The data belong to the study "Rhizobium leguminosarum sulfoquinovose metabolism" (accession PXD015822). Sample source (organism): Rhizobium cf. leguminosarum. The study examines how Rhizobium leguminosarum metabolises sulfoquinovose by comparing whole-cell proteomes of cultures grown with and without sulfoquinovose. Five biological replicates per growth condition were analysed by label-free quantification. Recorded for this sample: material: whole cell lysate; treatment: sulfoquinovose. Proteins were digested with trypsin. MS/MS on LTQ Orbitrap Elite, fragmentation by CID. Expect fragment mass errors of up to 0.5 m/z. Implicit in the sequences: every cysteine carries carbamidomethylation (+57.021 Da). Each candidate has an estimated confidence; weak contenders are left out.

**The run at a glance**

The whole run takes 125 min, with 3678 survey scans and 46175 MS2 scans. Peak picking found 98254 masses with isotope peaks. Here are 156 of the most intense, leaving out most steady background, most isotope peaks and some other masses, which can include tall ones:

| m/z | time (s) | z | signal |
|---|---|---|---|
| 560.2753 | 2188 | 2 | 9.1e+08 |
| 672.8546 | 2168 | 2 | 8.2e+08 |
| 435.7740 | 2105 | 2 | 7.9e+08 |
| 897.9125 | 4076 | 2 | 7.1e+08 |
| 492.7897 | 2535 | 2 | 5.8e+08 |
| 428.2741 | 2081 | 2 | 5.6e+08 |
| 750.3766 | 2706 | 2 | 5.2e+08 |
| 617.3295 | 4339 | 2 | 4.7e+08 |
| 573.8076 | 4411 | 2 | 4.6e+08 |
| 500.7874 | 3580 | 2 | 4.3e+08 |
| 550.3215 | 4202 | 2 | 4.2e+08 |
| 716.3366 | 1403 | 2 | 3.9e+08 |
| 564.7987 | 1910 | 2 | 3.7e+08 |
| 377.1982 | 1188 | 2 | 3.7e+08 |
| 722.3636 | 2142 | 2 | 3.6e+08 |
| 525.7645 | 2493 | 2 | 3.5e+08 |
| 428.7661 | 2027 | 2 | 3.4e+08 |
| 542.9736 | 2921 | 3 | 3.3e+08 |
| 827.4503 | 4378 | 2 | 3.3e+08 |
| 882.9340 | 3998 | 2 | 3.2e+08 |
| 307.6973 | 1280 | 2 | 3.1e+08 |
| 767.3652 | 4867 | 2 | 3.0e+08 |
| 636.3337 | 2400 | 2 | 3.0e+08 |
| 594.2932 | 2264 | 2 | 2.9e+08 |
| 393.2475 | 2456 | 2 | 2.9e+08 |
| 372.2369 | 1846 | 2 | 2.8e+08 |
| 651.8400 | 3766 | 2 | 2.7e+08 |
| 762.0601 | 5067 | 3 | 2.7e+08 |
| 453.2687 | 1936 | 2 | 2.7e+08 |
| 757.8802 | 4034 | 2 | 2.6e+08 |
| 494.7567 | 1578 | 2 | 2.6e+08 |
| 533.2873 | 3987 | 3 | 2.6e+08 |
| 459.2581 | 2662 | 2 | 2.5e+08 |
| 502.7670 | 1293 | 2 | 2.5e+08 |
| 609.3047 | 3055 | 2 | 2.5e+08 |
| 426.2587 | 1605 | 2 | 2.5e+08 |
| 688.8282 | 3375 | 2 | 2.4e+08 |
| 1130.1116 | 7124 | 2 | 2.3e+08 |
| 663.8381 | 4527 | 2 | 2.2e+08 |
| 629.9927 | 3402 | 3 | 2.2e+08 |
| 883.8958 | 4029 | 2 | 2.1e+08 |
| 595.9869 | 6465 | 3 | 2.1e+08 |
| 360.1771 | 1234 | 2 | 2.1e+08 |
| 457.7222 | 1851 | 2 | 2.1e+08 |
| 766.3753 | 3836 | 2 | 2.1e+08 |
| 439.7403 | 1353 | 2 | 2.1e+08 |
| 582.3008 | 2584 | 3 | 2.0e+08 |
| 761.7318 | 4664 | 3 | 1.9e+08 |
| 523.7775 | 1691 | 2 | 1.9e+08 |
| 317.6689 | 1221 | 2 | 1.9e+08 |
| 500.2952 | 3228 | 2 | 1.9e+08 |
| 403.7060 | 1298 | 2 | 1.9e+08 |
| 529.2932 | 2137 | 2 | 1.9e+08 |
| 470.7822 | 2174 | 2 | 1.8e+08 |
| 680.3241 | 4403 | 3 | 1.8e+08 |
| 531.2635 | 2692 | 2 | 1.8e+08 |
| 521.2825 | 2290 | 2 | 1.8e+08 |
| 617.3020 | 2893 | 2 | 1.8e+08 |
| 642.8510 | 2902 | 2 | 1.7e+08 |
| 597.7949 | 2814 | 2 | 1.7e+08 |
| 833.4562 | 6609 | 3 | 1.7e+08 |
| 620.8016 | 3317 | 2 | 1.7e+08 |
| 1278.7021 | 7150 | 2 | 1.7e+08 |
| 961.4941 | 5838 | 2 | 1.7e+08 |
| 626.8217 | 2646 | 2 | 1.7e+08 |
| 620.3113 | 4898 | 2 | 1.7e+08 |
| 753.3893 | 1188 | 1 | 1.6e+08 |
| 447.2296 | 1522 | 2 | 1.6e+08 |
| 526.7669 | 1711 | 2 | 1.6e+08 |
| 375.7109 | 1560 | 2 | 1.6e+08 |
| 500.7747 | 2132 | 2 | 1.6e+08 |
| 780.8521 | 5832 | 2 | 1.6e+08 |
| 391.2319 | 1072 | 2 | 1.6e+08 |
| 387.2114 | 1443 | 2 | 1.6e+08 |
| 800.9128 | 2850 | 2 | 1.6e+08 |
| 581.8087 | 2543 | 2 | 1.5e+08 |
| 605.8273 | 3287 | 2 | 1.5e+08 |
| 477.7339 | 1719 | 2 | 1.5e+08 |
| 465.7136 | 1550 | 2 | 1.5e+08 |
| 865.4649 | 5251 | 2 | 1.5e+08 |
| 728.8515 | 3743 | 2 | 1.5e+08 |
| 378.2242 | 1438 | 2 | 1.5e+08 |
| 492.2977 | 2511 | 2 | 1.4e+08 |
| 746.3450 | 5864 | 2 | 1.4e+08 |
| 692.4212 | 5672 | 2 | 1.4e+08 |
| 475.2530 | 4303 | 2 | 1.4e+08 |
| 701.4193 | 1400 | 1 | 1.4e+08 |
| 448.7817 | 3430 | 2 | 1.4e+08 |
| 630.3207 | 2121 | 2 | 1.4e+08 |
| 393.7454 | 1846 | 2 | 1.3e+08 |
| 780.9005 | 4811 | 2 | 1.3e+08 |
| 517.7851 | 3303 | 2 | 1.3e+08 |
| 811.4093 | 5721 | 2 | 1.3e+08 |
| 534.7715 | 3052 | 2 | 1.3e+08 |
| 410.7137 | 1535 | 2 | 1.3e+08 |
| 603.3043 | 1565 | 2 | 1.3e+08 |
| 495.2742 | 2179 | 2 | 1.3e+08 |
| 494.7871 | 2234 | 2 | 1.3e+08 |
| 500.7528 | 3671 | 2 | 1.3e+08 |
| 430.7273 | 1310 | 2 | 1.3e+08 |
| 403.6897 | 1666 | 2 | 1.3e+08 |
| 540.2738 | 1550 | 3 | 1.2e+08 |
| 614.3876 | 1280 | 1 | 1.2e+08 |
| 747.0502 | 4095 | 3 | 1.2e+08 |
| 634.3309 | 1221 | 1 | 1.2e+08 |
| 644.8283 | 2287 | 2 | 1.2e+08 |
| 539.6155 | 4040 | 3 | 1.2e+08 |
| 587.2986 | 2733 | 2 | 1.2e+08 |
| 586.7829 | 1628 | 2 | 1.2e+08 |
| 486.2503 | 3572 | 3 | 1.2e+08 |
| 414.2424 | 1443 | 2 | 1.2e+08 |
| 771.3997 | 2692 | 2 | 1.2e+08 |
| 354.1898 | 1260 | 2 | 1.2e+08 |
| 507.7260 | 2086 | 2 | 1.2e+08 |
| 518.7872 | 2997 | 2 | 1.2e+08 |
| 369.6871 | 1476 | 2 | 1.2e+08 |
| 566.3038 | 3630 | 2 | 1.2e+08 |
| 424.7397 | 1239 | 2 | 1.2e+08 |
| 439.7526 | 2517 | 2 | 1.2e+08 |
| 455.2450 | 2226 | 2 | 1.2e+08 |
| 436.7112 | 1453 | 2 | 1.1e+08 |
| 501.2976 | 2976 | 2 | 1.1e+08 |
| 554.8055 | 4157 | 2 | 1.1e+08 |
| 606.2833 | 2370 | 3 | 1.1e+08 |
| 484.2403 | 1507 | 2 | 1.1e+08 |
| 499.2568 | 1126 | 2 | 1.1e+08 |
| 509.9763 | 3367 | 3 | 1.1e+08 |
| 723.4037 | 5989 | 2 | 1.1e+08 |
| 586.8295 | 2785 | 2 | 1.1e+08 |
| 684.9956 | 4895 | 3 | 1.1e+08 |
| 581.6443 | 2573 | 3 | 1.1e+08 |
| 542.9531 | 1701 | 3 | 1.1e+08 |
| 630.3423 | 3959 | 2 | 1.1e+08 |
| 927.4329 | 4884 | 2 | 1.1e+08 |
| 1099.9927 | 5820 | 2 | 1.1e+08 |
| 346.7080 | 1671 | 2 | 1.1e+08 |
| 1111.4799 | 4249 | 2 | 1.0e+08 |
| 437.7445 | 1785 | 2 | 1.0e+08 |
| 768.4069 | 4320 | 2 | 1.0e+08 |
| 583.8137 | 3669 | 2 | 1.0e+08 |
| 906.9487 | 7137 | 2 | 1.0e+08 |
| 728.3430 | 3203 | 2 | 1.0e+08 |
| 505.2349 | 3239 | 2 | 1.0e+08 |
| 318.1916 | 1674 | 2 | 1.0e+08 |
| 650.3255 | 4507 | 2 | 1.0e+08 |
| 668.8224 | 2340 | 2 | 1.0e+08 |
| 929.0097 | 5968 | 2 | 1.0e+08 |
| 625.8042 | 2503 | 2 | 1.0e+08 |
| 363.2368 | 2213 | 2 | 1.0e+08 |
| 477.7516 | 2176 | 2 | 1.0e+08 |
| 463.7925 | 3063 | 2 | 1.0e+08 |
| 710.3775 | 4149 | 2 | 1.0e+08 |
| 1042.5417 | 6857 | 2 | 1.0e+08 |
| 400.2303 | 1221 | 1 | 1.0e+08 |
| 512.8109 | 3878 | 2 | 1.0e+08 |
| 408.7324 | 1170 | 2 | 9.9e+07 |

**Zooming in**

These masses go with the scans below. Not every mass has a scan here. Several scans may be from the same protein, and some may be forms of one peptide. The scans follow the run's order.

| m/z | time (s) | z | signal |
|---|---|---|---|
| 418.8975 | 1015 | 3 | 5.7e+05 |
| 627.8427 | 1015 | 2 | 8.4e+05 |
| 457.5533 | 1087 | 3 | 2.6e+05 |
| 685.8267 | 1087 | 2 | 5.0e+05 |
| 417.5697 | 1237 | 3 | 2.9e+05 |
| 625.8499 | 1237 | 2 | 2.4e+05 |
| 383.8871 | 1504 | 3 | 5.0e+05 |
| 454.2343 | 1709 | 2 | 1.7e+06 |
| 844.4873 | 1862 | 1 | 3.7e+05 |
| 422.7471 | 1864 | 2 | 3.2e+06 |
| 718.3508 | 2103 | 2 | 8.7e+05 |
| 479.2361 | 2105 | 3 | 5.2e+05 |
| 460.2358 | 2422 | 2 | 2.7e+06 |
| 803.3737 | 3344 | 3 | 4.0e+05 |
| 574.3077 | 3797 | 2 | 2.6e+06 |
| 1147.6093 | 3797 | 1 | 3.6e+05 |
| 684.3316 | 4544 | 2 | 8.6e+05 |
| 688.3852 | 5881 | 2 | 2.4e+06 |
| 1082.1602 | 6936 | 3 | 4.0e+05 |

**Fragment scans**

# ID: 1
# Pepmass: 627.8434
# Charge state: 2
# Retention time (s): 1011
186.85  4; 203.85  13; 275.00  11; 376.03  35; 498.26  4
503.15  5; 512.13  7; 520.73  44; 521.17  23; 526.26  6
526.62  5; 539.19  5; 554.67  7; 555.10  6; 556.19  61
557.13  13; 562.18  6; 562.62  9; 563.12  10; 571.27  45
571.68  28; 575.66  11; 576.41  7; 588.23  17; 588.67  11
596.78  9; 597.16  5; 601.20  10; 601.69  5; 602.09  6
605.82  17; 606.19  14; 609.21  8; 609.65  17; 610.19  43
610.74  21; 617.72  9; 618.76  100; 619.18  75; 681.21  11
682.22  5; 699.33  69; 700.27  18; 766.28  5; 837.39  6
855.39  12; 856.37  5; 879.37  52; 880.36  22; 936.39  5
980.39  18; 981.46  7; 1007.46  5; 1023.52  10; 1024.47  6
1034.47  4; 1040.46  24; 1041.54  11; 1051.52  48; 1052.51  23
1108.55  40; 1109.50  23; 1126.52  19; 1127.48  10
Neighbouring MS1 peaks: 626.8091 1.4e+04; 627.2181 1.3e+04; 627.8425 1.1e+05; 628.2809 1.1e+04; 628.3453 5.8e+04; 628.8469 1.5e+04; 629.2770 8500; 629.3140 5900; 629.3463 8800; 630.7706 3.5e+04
Best hit: LTGQRPPETAGK (secure)
Protein: Cobaltochelatase subunit CobT (cobT, A0A7Y2R8L9, Rhizobium laguerreae)
Fragment assignments: y3 = 275.00, y4 = 376.03, y10 2+ = 520.73, b10 2+ = 526.26, b5-NH3 = 539.19, b11 2+ = 554.67, b5 = 556.19, b5 isotope = 557.13, y11-H2O 2+ = 562.18, y11 2+ = 571.27, precursor-H2O 2+ = 618.76, y7-H2O = 681.21, y7 = 699.33, y7 isotope = 700.27, y8-H2O = 837.39, y8 = 855.39, y8 isotope = 856.37, b8 = 879.37, b8 isotope = 880.36, b9 = 980.39, b9 isotope = 981.46, a10 or y10-NH3 = 1023.52, b10-NH3 = 1034.47, y10 = 1040.46, y10 isotope = 1041.54, b10 = 1051.52, b10 isotope = 1052.51, b11 = 1108.55, b11 isotope = 1109.50

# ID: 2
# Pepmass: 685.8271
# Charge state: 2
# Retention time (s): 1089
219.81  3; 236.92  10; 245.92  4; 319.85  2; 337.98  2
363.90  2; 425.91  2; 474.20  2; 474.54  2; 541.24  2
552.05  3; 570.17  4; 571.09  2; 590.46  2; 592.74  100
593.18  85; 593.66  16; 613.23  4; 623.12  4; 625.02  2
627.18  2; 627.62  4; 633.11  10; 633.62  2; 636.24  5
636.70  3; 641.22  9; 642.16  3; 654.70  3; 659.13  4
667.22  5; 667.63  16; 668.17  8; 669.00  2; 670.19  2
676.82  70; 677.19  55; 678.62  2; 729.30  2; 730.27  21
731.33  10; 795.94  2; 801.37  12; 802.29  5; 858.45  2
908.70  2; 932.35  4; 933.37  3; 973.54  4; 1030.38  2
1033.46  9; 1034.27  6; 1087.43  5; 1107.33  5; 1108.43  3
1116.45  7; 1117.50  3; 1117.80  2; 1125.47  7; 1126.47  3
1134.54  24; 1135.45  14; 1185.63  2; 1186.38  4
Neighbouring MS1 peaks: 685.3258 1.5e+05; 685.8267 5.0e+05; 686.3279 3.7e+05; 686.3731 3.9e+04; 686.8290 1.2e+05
Best hit: VHTTMAPQGSDAR (secure)
Protein: Cobaltochelatase subunit CobT (cobT, A0A7Y2R8L9, Rhizobium laguerreae)
Fragment assignments: b2 = 236.92, b5 = 570.17, b5 isotope = 571.09, a6 = 613.23, y6 = 633.11, y12 2+ = 636.24, b6 = 641.22, b6 isotope = 642.16, precursor-H2O 2+ = 676.82, y7 = 730.27, y7 isotope = 731.33, y8 = 801.37, y8 isotope = 802.29, y9 = 932.35, y9 isotope = 933.37, y10 = 1033.46, y10 isotope = 1034.27, y11-H2O = 1116.45, b11 = 1125.47, b11 isotope = 1126.47, y11 = 1134.54, y11 isotope = 1135.45

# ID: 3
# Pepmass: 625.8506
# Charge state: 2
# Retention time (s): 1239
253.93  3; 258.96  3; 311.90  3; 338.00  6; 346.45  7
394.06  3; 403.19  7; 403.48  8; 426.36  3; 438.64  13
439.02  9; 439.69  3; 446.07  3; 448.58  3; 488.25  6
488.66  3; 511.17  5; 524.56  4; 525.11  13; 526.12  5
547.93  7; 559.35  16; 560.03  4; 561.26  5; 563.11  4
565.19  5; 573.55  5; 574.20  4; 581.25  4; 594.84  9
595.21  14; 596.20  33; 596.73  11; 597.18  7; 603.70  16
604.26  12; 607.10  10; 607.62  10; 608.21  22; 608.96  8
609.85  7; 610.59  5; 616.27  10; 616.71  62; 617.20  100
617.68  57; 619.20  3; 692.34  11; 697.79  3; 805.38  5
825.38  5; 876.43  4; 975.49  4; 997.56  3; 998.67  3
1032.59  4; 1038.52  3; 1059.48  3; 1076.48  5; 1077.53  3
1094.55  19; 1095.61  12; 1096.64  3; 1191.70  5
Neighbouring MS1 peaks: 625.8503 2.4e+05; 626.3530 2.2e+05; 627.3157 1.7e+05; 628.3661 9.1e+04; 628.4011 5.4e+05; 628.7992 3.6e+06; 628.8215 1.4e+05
Best hit: RPTAHELAVTR (secure)
Protein: Cobaltochelatase subunit CobT (cobT, A0A7Y2R8L9, Rhizobium laguerreae)
Fragment assignments: b4 = 426.36, b8 2+ = 438.64, y4 = 446.07, y10 2+ = 547.93, y5 = 559.35, precursor-H2O 2+ = 617.20, b6 = 692.34, b7 = 805.38, y7 = 825.38, b8 = 876.43, b9 = 975.49, y9 = 997.56, b10-NH3 = 1059.48, y10 = 1094.55, y10 isotope = 1095.61

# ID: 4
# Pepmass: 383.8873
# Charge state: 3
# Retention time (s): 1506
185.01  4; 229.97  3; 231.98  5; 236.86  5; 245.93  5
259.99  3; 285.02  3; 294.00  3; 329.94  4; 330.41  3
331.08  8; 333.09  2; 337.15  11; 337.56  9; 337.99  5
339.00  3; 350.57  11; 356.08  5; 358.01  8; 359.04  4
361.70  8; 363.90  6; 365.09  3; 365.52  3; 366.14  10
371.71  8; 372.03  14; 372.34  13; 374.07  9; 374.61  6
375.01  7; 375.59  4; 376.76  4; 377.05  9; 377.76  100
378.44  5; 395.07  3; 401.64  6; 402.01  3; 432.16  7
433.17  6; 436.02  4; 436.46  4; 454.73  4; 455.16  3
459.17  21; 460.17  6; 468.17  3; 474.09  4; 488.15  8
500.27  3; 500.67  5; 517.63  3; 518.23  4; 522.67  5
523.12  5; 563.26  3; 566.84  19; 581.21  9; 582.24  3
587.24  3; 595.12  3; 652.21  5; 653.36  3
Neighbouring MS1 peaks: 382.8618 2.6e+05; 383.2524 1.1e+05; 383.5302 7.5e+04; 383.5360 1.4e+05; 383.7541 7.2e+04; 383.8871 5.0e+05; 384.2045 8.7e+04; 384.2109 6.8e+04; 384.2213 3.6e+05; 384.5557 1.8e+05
Best hit: QLAHLQGAVGR (secure)
Protein: Cobaltochelatase subunit CobT (cobT, A0A7Y2R8L9, Rhizobium laguerreae)
Fragment assignments: b6-H2O 2+ = 337.15, y7 2+ = 350.57, precursor-H2O 3+ = 377.76, y5 = 459.17, y5 isotope = 460.17, b5 = 563.26, y6 = 587.24

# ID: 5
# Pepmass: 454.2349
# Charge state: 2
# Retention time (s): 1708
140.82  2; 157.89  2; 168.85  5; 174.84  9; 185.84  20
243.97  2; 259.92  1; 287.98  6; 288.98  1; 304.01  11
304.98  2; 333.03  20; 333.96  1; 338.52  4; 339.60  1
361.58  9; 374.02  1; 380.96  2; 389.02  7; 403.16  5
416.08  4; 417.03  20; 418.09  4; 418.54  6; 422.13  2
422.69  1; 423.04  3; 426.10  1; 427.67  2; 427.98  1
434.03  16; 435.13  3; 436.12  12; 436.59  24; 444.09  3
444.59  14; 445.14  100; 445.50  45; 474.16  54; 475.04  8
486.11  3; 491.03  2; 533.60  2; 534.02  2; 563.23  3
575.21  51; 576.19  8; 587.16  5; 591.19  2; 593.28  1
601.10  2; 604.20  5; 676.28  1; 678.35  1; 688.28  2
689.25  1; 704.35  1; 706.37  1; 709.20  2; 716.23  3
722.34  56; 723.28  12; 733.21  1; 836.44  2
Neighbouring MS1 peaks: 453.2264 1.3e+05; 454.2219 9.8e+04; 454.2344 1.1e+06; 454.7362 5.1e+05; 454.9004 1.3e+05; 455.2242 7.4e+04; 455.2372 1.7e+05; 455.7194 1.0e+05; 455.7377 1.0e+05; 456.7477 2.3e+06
Best hit: ANFTGIER (secure)
Protein: Cobaltochelatase subunit CobT (cobT, A0A7Y2R8L9, Rhizobium laguerreae)
Fragment assignments: b2-NH3 = 168.85, y1 = 174.84, b2 = 185.84, y5 2+ = 287.98, y2 = 304.01, b3 = 333.03, y6 2+ = 361.58, b4-H2O = 416.08, y3 or b4-NH3 = 417.03, y7 2+ = 418.54, b4 = 434.03, b4 isotope = 435.13, precursor-H2O 2+ = 445.14, y4 = 474.16, y4 isotope = 475.04, b5 = 491.03, y5 = 575.21, y5 isotope = 576.19, b6-NH3 = 587.16, b6 = 604.20, b7-NH3 = 716.23, y6 = 722.34, y6 isotope = 723.28

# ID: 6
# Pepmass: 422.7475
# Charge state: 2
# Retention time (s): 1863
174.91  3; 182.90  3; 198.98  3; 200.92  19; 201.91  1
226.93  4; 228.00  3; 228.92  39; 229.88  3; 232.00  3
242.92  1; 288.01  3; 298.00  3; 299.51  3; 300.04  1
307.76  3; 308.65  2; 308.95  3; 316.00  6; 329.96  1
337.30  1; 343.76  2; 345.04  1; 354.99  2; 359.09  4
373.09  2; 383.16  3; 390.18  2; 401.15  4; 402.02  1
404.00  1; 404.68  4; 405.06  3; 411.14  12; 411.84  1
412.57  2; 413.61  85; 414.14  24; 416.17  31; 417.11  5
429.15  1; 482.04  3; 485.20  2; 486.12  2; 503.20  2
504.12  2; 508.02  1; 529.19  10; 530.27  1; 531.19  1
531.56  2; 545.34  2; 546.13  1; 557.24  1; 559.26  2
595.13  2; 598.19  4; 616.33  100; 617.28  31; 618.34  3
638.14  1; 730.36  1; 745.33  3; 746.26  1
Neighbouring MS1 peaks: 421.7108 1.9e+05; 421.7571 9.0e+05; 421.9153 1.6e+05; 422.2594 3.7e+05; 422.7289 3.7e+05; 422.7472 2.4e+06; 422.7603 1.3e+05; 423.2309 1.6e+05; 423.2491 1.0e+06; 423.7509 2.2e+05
Best hit: VESIGALR (probable)
Protein: Cobaltochelatase subunit CobT (cobT, A0A7Y2R8L9, Rhizobium laguerreae)
Fragment assignments: y1 = 174.91, a2 = 200.92, b2 = 228.92, b3-H2O = 298.00, b3 = 316.00, y3 = 359.09, a4 = 401.15, b4-H2O = 411.14, precursor-H2O 2+ = 413.61, y4 = 416.17, y4 isotope = 417.11, y5 = 529.19, y5 isotope = 530.27, y6-H2O = 598.19, y6 = 616.33, y6 isotope = 617.28, y7 = 745.33, y7 isotope = 746.26

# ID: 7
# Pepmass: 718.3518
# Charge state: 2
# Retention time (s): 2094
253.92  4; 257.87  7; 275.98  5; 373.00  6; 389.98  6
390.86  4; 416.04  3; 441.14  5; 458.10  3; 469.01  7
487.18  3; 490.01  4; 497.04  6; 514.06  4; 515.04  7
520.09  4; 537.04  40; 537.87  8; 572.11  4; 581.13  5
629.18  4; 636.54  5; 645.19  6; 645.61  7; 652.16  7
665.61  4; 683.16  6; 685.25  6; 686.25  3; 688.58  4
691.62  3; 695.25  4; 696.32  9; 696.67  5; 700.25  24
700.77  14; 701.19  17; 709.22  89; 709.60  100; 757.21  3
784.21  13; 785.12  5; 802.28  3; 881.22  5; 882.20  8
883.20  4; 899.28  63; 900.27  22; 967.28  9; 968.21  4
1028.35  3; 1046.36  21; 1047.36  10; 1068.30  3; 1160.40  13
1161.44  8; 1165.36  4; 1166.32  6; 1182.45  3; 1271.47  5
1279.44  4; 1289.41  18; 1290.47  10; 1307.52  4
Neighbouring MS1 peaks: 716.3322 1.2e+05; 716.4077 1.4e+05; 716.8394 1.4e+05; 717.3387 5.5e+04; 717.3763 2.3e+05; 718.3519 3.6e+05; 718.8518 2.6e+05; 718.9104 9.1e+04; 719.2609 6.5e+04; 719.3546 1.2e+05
Best hit: RPNTPFADFNEK (secure)
Protein: Cobaltochelatase subunit CobT (cobT, A0A7Y2R8L9, Rhizobium laguerreae)
Fragment assignments: b2 = 253.92, y2 = 275.98, y3-NH3 = 373.00, y3 = 389.98, a4 = 441.14, b4 = 469.01, y4-NH3 = 520.09, y4 = 537.04, y4 isotope = 537.87, y5 = 652.16, a6 = 685.25, b6-H2O = 695.25, b6-NH3 = 696.32, precursor-H2O 2+ = 709.60, b7 = 784.21, b7 isotope = 785.12, b8-H2O = 881.22, b8-NH3 = 882.20, b8-NH3 isotope = 883.20, b8 = 899.28, b8 isotope = 900.27, y8 = 967.28, y8 isotope = 968.21, b9-H2O = 1028.35, b9 = 1046.36, b9 isotope = 1047.36, y9 = 1068.30, b10 = 1160.40, b10 isotope = 1161.44, y10-NH3 = 1165.36, y10 = 1182.45, b11-H2O = 1271.47, y11 = 1279.44, b11 = 1289.41, b11 isotope = 1290.47

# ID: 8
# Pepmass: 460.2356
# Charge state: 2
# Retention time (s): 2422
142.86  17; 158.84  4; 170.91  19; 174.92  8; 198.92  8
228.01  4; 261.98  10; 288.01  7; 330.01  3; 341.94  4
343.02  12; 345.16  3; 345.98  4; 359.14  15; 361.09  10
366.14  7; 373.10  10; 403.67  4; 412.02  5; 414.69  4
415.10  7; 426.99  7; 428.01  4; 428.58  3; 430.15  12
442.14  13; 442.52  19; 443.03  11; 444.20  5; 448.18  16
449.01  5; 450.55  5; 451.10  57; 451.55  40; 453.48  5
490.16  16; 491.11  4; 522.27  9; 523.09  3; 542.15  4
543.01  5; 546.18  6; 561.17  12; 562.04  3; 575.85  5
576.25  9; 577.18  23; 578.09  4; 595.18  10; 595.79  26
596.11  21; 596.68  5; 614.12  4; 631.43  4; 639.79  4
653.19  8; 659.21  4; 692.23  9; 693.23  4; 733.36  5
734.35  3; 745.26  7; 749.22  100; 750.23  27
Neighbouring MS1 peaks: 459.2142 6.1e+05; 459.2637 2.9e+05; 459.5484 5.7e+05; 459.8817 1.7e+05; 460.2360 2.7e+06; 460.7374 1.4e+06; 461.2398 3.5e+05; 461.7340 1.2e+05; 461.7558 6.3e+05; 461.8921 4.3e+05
Best hit: GLGDSMALR (secure)
Protein: Cobaltochelatase subunit CobT (cobT, A0A7Y2R8L9, Rhizobium laguerreae)
Fragment assignments: b2 = 170.91, y1 = 174.92, b3 = 228.01, y2 = 288.01, b4 = 343.02, y3 = 359.14, b5-H2O = 412.02, b5 = 430.15, precursor-H2O 2+ = 451.10, y4 = 490.16, y4 isotope = 491.11, b6 = 561.17, b6 isotope = 562.04, y5 = 577.18, y5 isotope = 578.09, b7-H2O = 614.12, y6 = 692.23, y6 isotope = 693.23, b8 = 745.26, y7 = 749.22, y7 isotope = 750.23

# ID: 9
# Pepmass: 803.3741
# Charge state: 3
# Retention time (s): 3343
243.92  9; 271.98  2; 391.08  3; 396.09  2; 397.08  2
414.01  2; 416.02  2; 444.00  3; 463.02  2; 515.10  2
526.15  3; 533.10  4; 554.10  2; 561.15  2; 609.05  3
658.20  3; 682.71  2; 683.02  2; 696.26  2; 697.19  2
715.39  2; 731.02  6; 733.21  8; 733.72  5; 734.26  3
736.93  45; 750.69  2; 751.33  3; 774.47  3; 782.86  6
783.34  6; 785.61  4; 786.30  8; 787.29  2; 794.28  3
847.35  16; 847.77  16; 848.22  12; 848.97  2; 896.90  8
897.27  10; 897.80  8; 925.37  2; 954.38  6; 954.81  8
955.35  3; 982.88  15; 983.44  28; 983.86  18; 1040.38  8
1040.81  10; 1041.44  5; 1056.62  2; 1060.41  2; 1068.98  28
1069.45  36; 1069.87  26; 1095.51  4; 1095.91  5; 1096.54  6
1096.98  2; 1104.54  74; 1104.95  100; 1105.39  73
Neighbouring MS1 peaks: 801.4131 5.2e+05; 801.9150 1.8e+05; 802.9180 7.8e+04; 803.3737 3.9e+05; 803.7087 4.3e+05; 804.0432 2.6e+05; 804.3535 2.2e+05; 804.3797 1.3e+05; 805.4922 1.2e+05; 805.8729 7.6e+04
Best hit: SIAGDGDVEVTFANERPGMTGER (secure)
Protein: Cobaltochelatase subunit CobT (cobT, A0A7Y2R8L9, Rhizobium laguerreae)
Fragment assignments: y21 3+ = 736.93, y14 2+ = 782.86, y15 2+ = 847.77, y16 2+ = 897.27, y17 2+ = 954.38, y18 2+ = 983.44, y19 2+ = 1040.81, y20 2+ = 1069.45, y21 2+ = 1104.95

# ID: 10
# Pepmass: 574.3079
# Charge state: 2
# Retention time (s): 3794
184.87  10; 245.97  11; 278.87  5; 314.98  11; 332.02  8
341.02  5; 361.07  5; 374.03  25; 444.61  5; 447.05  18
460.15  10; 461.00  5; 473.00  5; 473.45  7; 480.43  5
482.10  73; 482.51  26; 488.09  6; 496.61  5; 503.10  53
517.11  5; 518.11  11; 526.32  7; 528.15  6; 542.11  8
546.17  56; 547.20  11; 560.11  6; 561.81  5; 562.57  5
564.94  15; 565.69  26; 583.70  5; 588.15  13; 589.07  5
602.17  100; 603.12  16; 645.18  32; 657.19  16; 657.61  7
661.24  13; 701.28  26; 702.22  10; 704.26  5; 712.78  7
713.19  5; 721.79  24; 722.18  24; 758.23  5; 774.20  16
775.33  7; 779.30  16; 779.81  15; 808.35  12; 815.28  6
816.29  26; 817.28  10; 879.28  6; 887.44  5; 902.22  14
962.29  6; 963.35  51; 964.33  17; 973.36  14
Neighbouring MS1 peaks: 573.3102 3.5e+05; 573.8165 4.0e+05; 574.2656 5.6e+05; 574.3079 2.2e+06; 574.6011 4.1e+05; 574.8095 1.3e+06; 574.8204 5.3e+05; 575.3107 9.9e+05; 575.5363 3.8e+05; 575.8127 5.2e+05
Best hit: AIFDVVEQAR (secure)
Protein: Cobaltochelatase subunit CobT (cobT, A0A7Y2R8L9, Rhizobium laguerreae)
Fragment assignments: b2 = 184.87, y2 = 245.97, b3 = 332.02, y3 = 374.03, b4 = 447.05, y8 2+ = 482.10, y4 = 503.10, a5 = 518.11, b5-H2O = 528.15, b5 = 546.17, b5 isotope = 547.20, y5 = 602.17, y5 isotope = 603.12, b6 = 645.18, y6 = 701.28, y6 isotope = 702.22, b7 = 774.20, b7 isotope = 775.33, y7 = 816.29, y7 isotope = 817.28, b8 = 902.22, y8 = 963.35, y8 isotope = 964.33, b9 = 973.36

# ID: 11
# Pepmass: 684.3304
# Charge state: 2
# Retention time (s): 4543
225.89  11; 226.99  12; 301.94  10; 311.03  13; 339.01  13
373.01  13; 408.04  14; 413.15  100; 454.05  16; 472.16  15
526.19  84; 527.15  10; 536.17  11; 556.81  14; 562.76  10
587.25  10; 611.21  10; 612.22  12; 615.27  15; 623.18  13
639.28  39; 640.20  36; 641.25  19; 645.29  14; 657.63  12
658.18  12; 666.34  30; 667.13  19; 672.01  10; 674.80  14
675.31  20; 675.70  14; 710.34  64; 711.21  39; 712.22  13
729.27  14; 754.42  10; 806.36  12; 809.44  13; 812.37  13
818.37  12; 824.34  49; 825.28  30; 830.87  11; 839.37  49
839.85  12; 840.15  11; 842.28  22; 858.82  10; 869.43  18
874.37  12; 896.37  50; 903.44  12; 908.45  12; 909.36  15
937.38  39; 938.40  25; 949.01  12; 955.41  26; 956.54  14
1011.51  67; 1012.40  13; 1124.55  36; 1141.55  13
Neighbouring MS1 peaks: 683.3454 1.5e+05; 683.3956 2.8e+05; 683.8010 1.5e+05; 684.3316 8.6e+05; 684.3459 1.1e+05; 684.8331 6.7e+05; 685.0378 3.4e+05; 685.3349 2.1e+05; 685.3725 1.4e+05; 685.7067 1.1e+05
Best hit: ENIDGEALIWAH (secure)
Protein: Cobaltochelatase subunit CobT (cobT, A0A7Y2R8L9, Rhizobium laguerreae)
Fragment assignments: b2-NH3 or y2 = 226.99, b3-H2O = 339.01, y3 = 413.15, b4-H2O = 454.05, b4 = 472.16, y4 = 526.19, y4 isotope = 527.15, y10 2+ = 562.76, y5 = 639.28, b6 = 658.18, precursor-H2O 2+ = 675.31, y6 = 710.34, y6 isotope = 711.21, b7 = 729.27, b8-H2O = 824.34, y7 = 839.37, b8 = 842.28, y8 = 896.37, b9-H2O = 937.38, b9 = 955.41, b9 isotope = 956.54, y9 = 1011.51, y9 isotope = 1012.40, y10 = 1124.55, b10 = 1141.55

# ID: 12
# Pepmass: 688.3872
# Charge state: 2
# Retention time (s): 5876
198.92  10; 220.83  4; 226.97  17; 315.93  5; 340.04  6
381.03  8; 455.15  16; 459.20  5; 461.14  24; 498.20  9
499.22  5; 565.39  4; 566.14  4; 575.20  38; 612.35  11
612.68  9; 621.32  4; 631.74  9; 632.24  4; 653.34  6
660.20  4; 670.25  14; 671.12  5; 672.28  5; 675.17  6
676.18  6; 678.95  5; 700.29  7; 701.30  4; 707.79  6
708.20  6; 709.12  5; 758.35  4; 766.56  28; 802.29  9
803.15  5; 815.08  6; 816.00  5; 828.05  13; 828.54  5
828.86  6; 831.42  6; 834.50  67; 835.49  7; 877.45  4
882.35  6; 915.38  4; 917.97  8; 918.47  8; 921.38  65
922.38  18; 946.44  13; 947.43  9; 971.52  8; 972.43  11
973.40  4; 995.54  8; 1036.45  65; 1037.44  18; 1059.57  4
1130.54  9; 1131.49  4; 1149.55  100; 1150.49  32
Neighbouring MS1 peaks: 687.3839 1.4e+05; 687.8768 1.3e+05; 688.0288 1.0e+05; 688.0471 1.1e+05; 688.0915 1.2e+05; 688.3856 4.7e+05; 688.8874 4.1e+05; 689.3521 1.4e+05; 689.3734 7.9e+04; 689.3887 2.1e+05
Best hit: IIIDPMQALSFK (secure)
Protein: Cobaltochelatase subunit CobT (cobT, A0A7Y2R8L9, Rhizobium laguerreae)
Fragment assignments: b2 = 226.97, b3 = 340.04, y3 = 381.03, b4 = 455.15, y8 2+ = 461.14, y5 = 565.39, y10 2+ = 575.20, y11 2+ = 631.74, b8 = 882.35, y8 = 921.38, y8 isotope = 922.38, b9 = 995.54, y9 = 1036.45, y9 isotope = 1037.44, y10 = 1149.55, y10 isotope = 1150.49

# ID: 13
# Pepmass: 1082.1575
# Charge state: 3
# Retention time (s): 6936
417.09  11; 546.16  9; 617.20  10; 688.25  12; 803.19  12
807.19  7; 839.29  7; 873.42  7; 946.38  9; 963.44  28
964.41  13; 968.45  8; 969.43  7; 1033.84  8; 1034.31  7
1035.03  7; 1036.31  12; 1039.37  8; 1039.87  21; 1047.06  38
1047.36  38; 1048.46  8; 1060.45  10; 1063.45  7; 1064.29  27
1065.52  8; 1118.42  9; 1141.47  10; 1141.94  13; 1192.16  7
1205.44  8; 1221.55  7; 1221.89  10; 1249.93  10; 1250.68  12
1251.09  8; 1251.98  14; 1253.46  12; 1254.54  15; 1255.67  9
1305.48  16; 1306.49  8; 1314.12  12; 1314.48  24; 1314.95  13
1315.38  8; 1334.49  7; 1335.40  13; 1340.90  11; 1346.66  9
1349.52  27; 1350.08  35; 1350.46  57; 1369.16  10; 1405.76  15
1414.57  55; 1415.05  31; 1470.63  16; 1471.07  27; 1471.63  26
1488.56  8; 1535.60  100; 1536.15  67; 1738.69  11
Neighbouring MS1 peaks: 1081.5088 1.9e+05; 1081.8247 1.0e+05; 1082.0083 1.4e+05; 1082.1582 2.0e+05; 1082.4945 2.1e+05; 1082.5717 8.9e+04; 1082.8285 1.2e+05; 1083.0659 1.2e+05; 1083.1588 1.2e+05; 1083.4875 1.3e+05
Best hit: VDYHVFTEEFDEIITAEELCDAAELER with an M+1 precursor (probable)
Protein: Cobaltochelatase subunit CobT (cobT, A0A7Y2R8L9, Rhizobium laguerreae)
Fragment assignments: y3 = 417.09, y4 = 546.16, y5 = 617.20, y6 = 688.25, y7 = 803.19, y8-NH3 or b16-H2O 2+ = 946.38, y8 = 963.44, y8 isotope = 964.41, b19 2+ = 1141.47, y10 = 1205.44, b22 2+ = 1314.48, y11 = 1334.49, b23 2+ = 1350.08, y12 = 1405.76, b24 2+ = 1414.57, b25 2+ = 1471.07, y13-H2O = 1488.56, b26 2+ = 1535.60

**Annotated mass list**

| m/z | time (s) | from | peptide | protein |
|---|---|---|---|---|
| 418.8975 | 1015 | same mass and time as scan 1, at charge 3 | LTGQRPPETAGK | cobT |
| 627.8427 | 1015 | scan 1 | LTGQRPPETAGK | cobT |
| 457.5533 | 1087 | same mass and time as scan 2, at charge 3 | VHTTMAPQGSDAR | cobT |
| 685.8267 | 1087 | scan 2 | VHTTMAPQGSDAR | cobT |
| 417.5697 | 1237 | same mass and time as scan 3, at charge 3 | RPTAHELAVTR | cobT |
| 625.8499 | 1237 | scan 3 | RPTAHELAVTR | cobT |
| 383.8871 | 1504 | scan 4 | QLAHLQGAVGR | cobT |
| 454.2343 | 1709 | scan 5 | ANFTGIER | cobT |
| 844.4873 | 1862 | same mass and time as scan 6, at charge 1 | VESIGALR | cobT |
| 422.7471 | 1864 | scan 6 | VESIGALR | cobT |
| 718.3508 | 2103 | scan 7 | RPNTPFADFNEK | cobT |
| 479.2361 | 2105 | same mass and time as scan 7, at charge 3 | RPNTPFADFNEK | cobT |
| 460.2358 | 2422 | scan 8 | GLGDSMALR | cobT |
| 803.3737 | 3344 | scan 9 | SIAGDGDVEVTFANERPGMTGER | cobT |
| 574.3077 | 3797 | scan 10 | AIFDVVEQAR | cobT |
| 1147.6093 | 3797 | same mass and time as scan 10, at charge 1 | AIFDVVEQAR | cobT |
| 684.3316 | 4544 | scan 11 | ENIDGEALIWAH | cobT |
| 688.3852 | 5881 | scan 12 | IIIDPMQALSFK | cobT |
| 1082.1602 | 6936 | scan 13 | VDYHVFTEEFDEIITAEELCDAAELER with an M+1 precursor | cobT |

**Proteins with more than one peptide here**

- Scans 1, 2, 3, 4, 5, 6, 7, 8, 9, 10, 11, 12 and 13: 13 peptides of Cobaltochelatase subunit CobT (cobT, A0A7Y2R8L9, Rhizobium laguerreae). These scans cover residues 31-53, 62-81, 89-119, 138-145, 163-174, 302-340, 348-358, 392-403 and 515-526 of its 633 residues.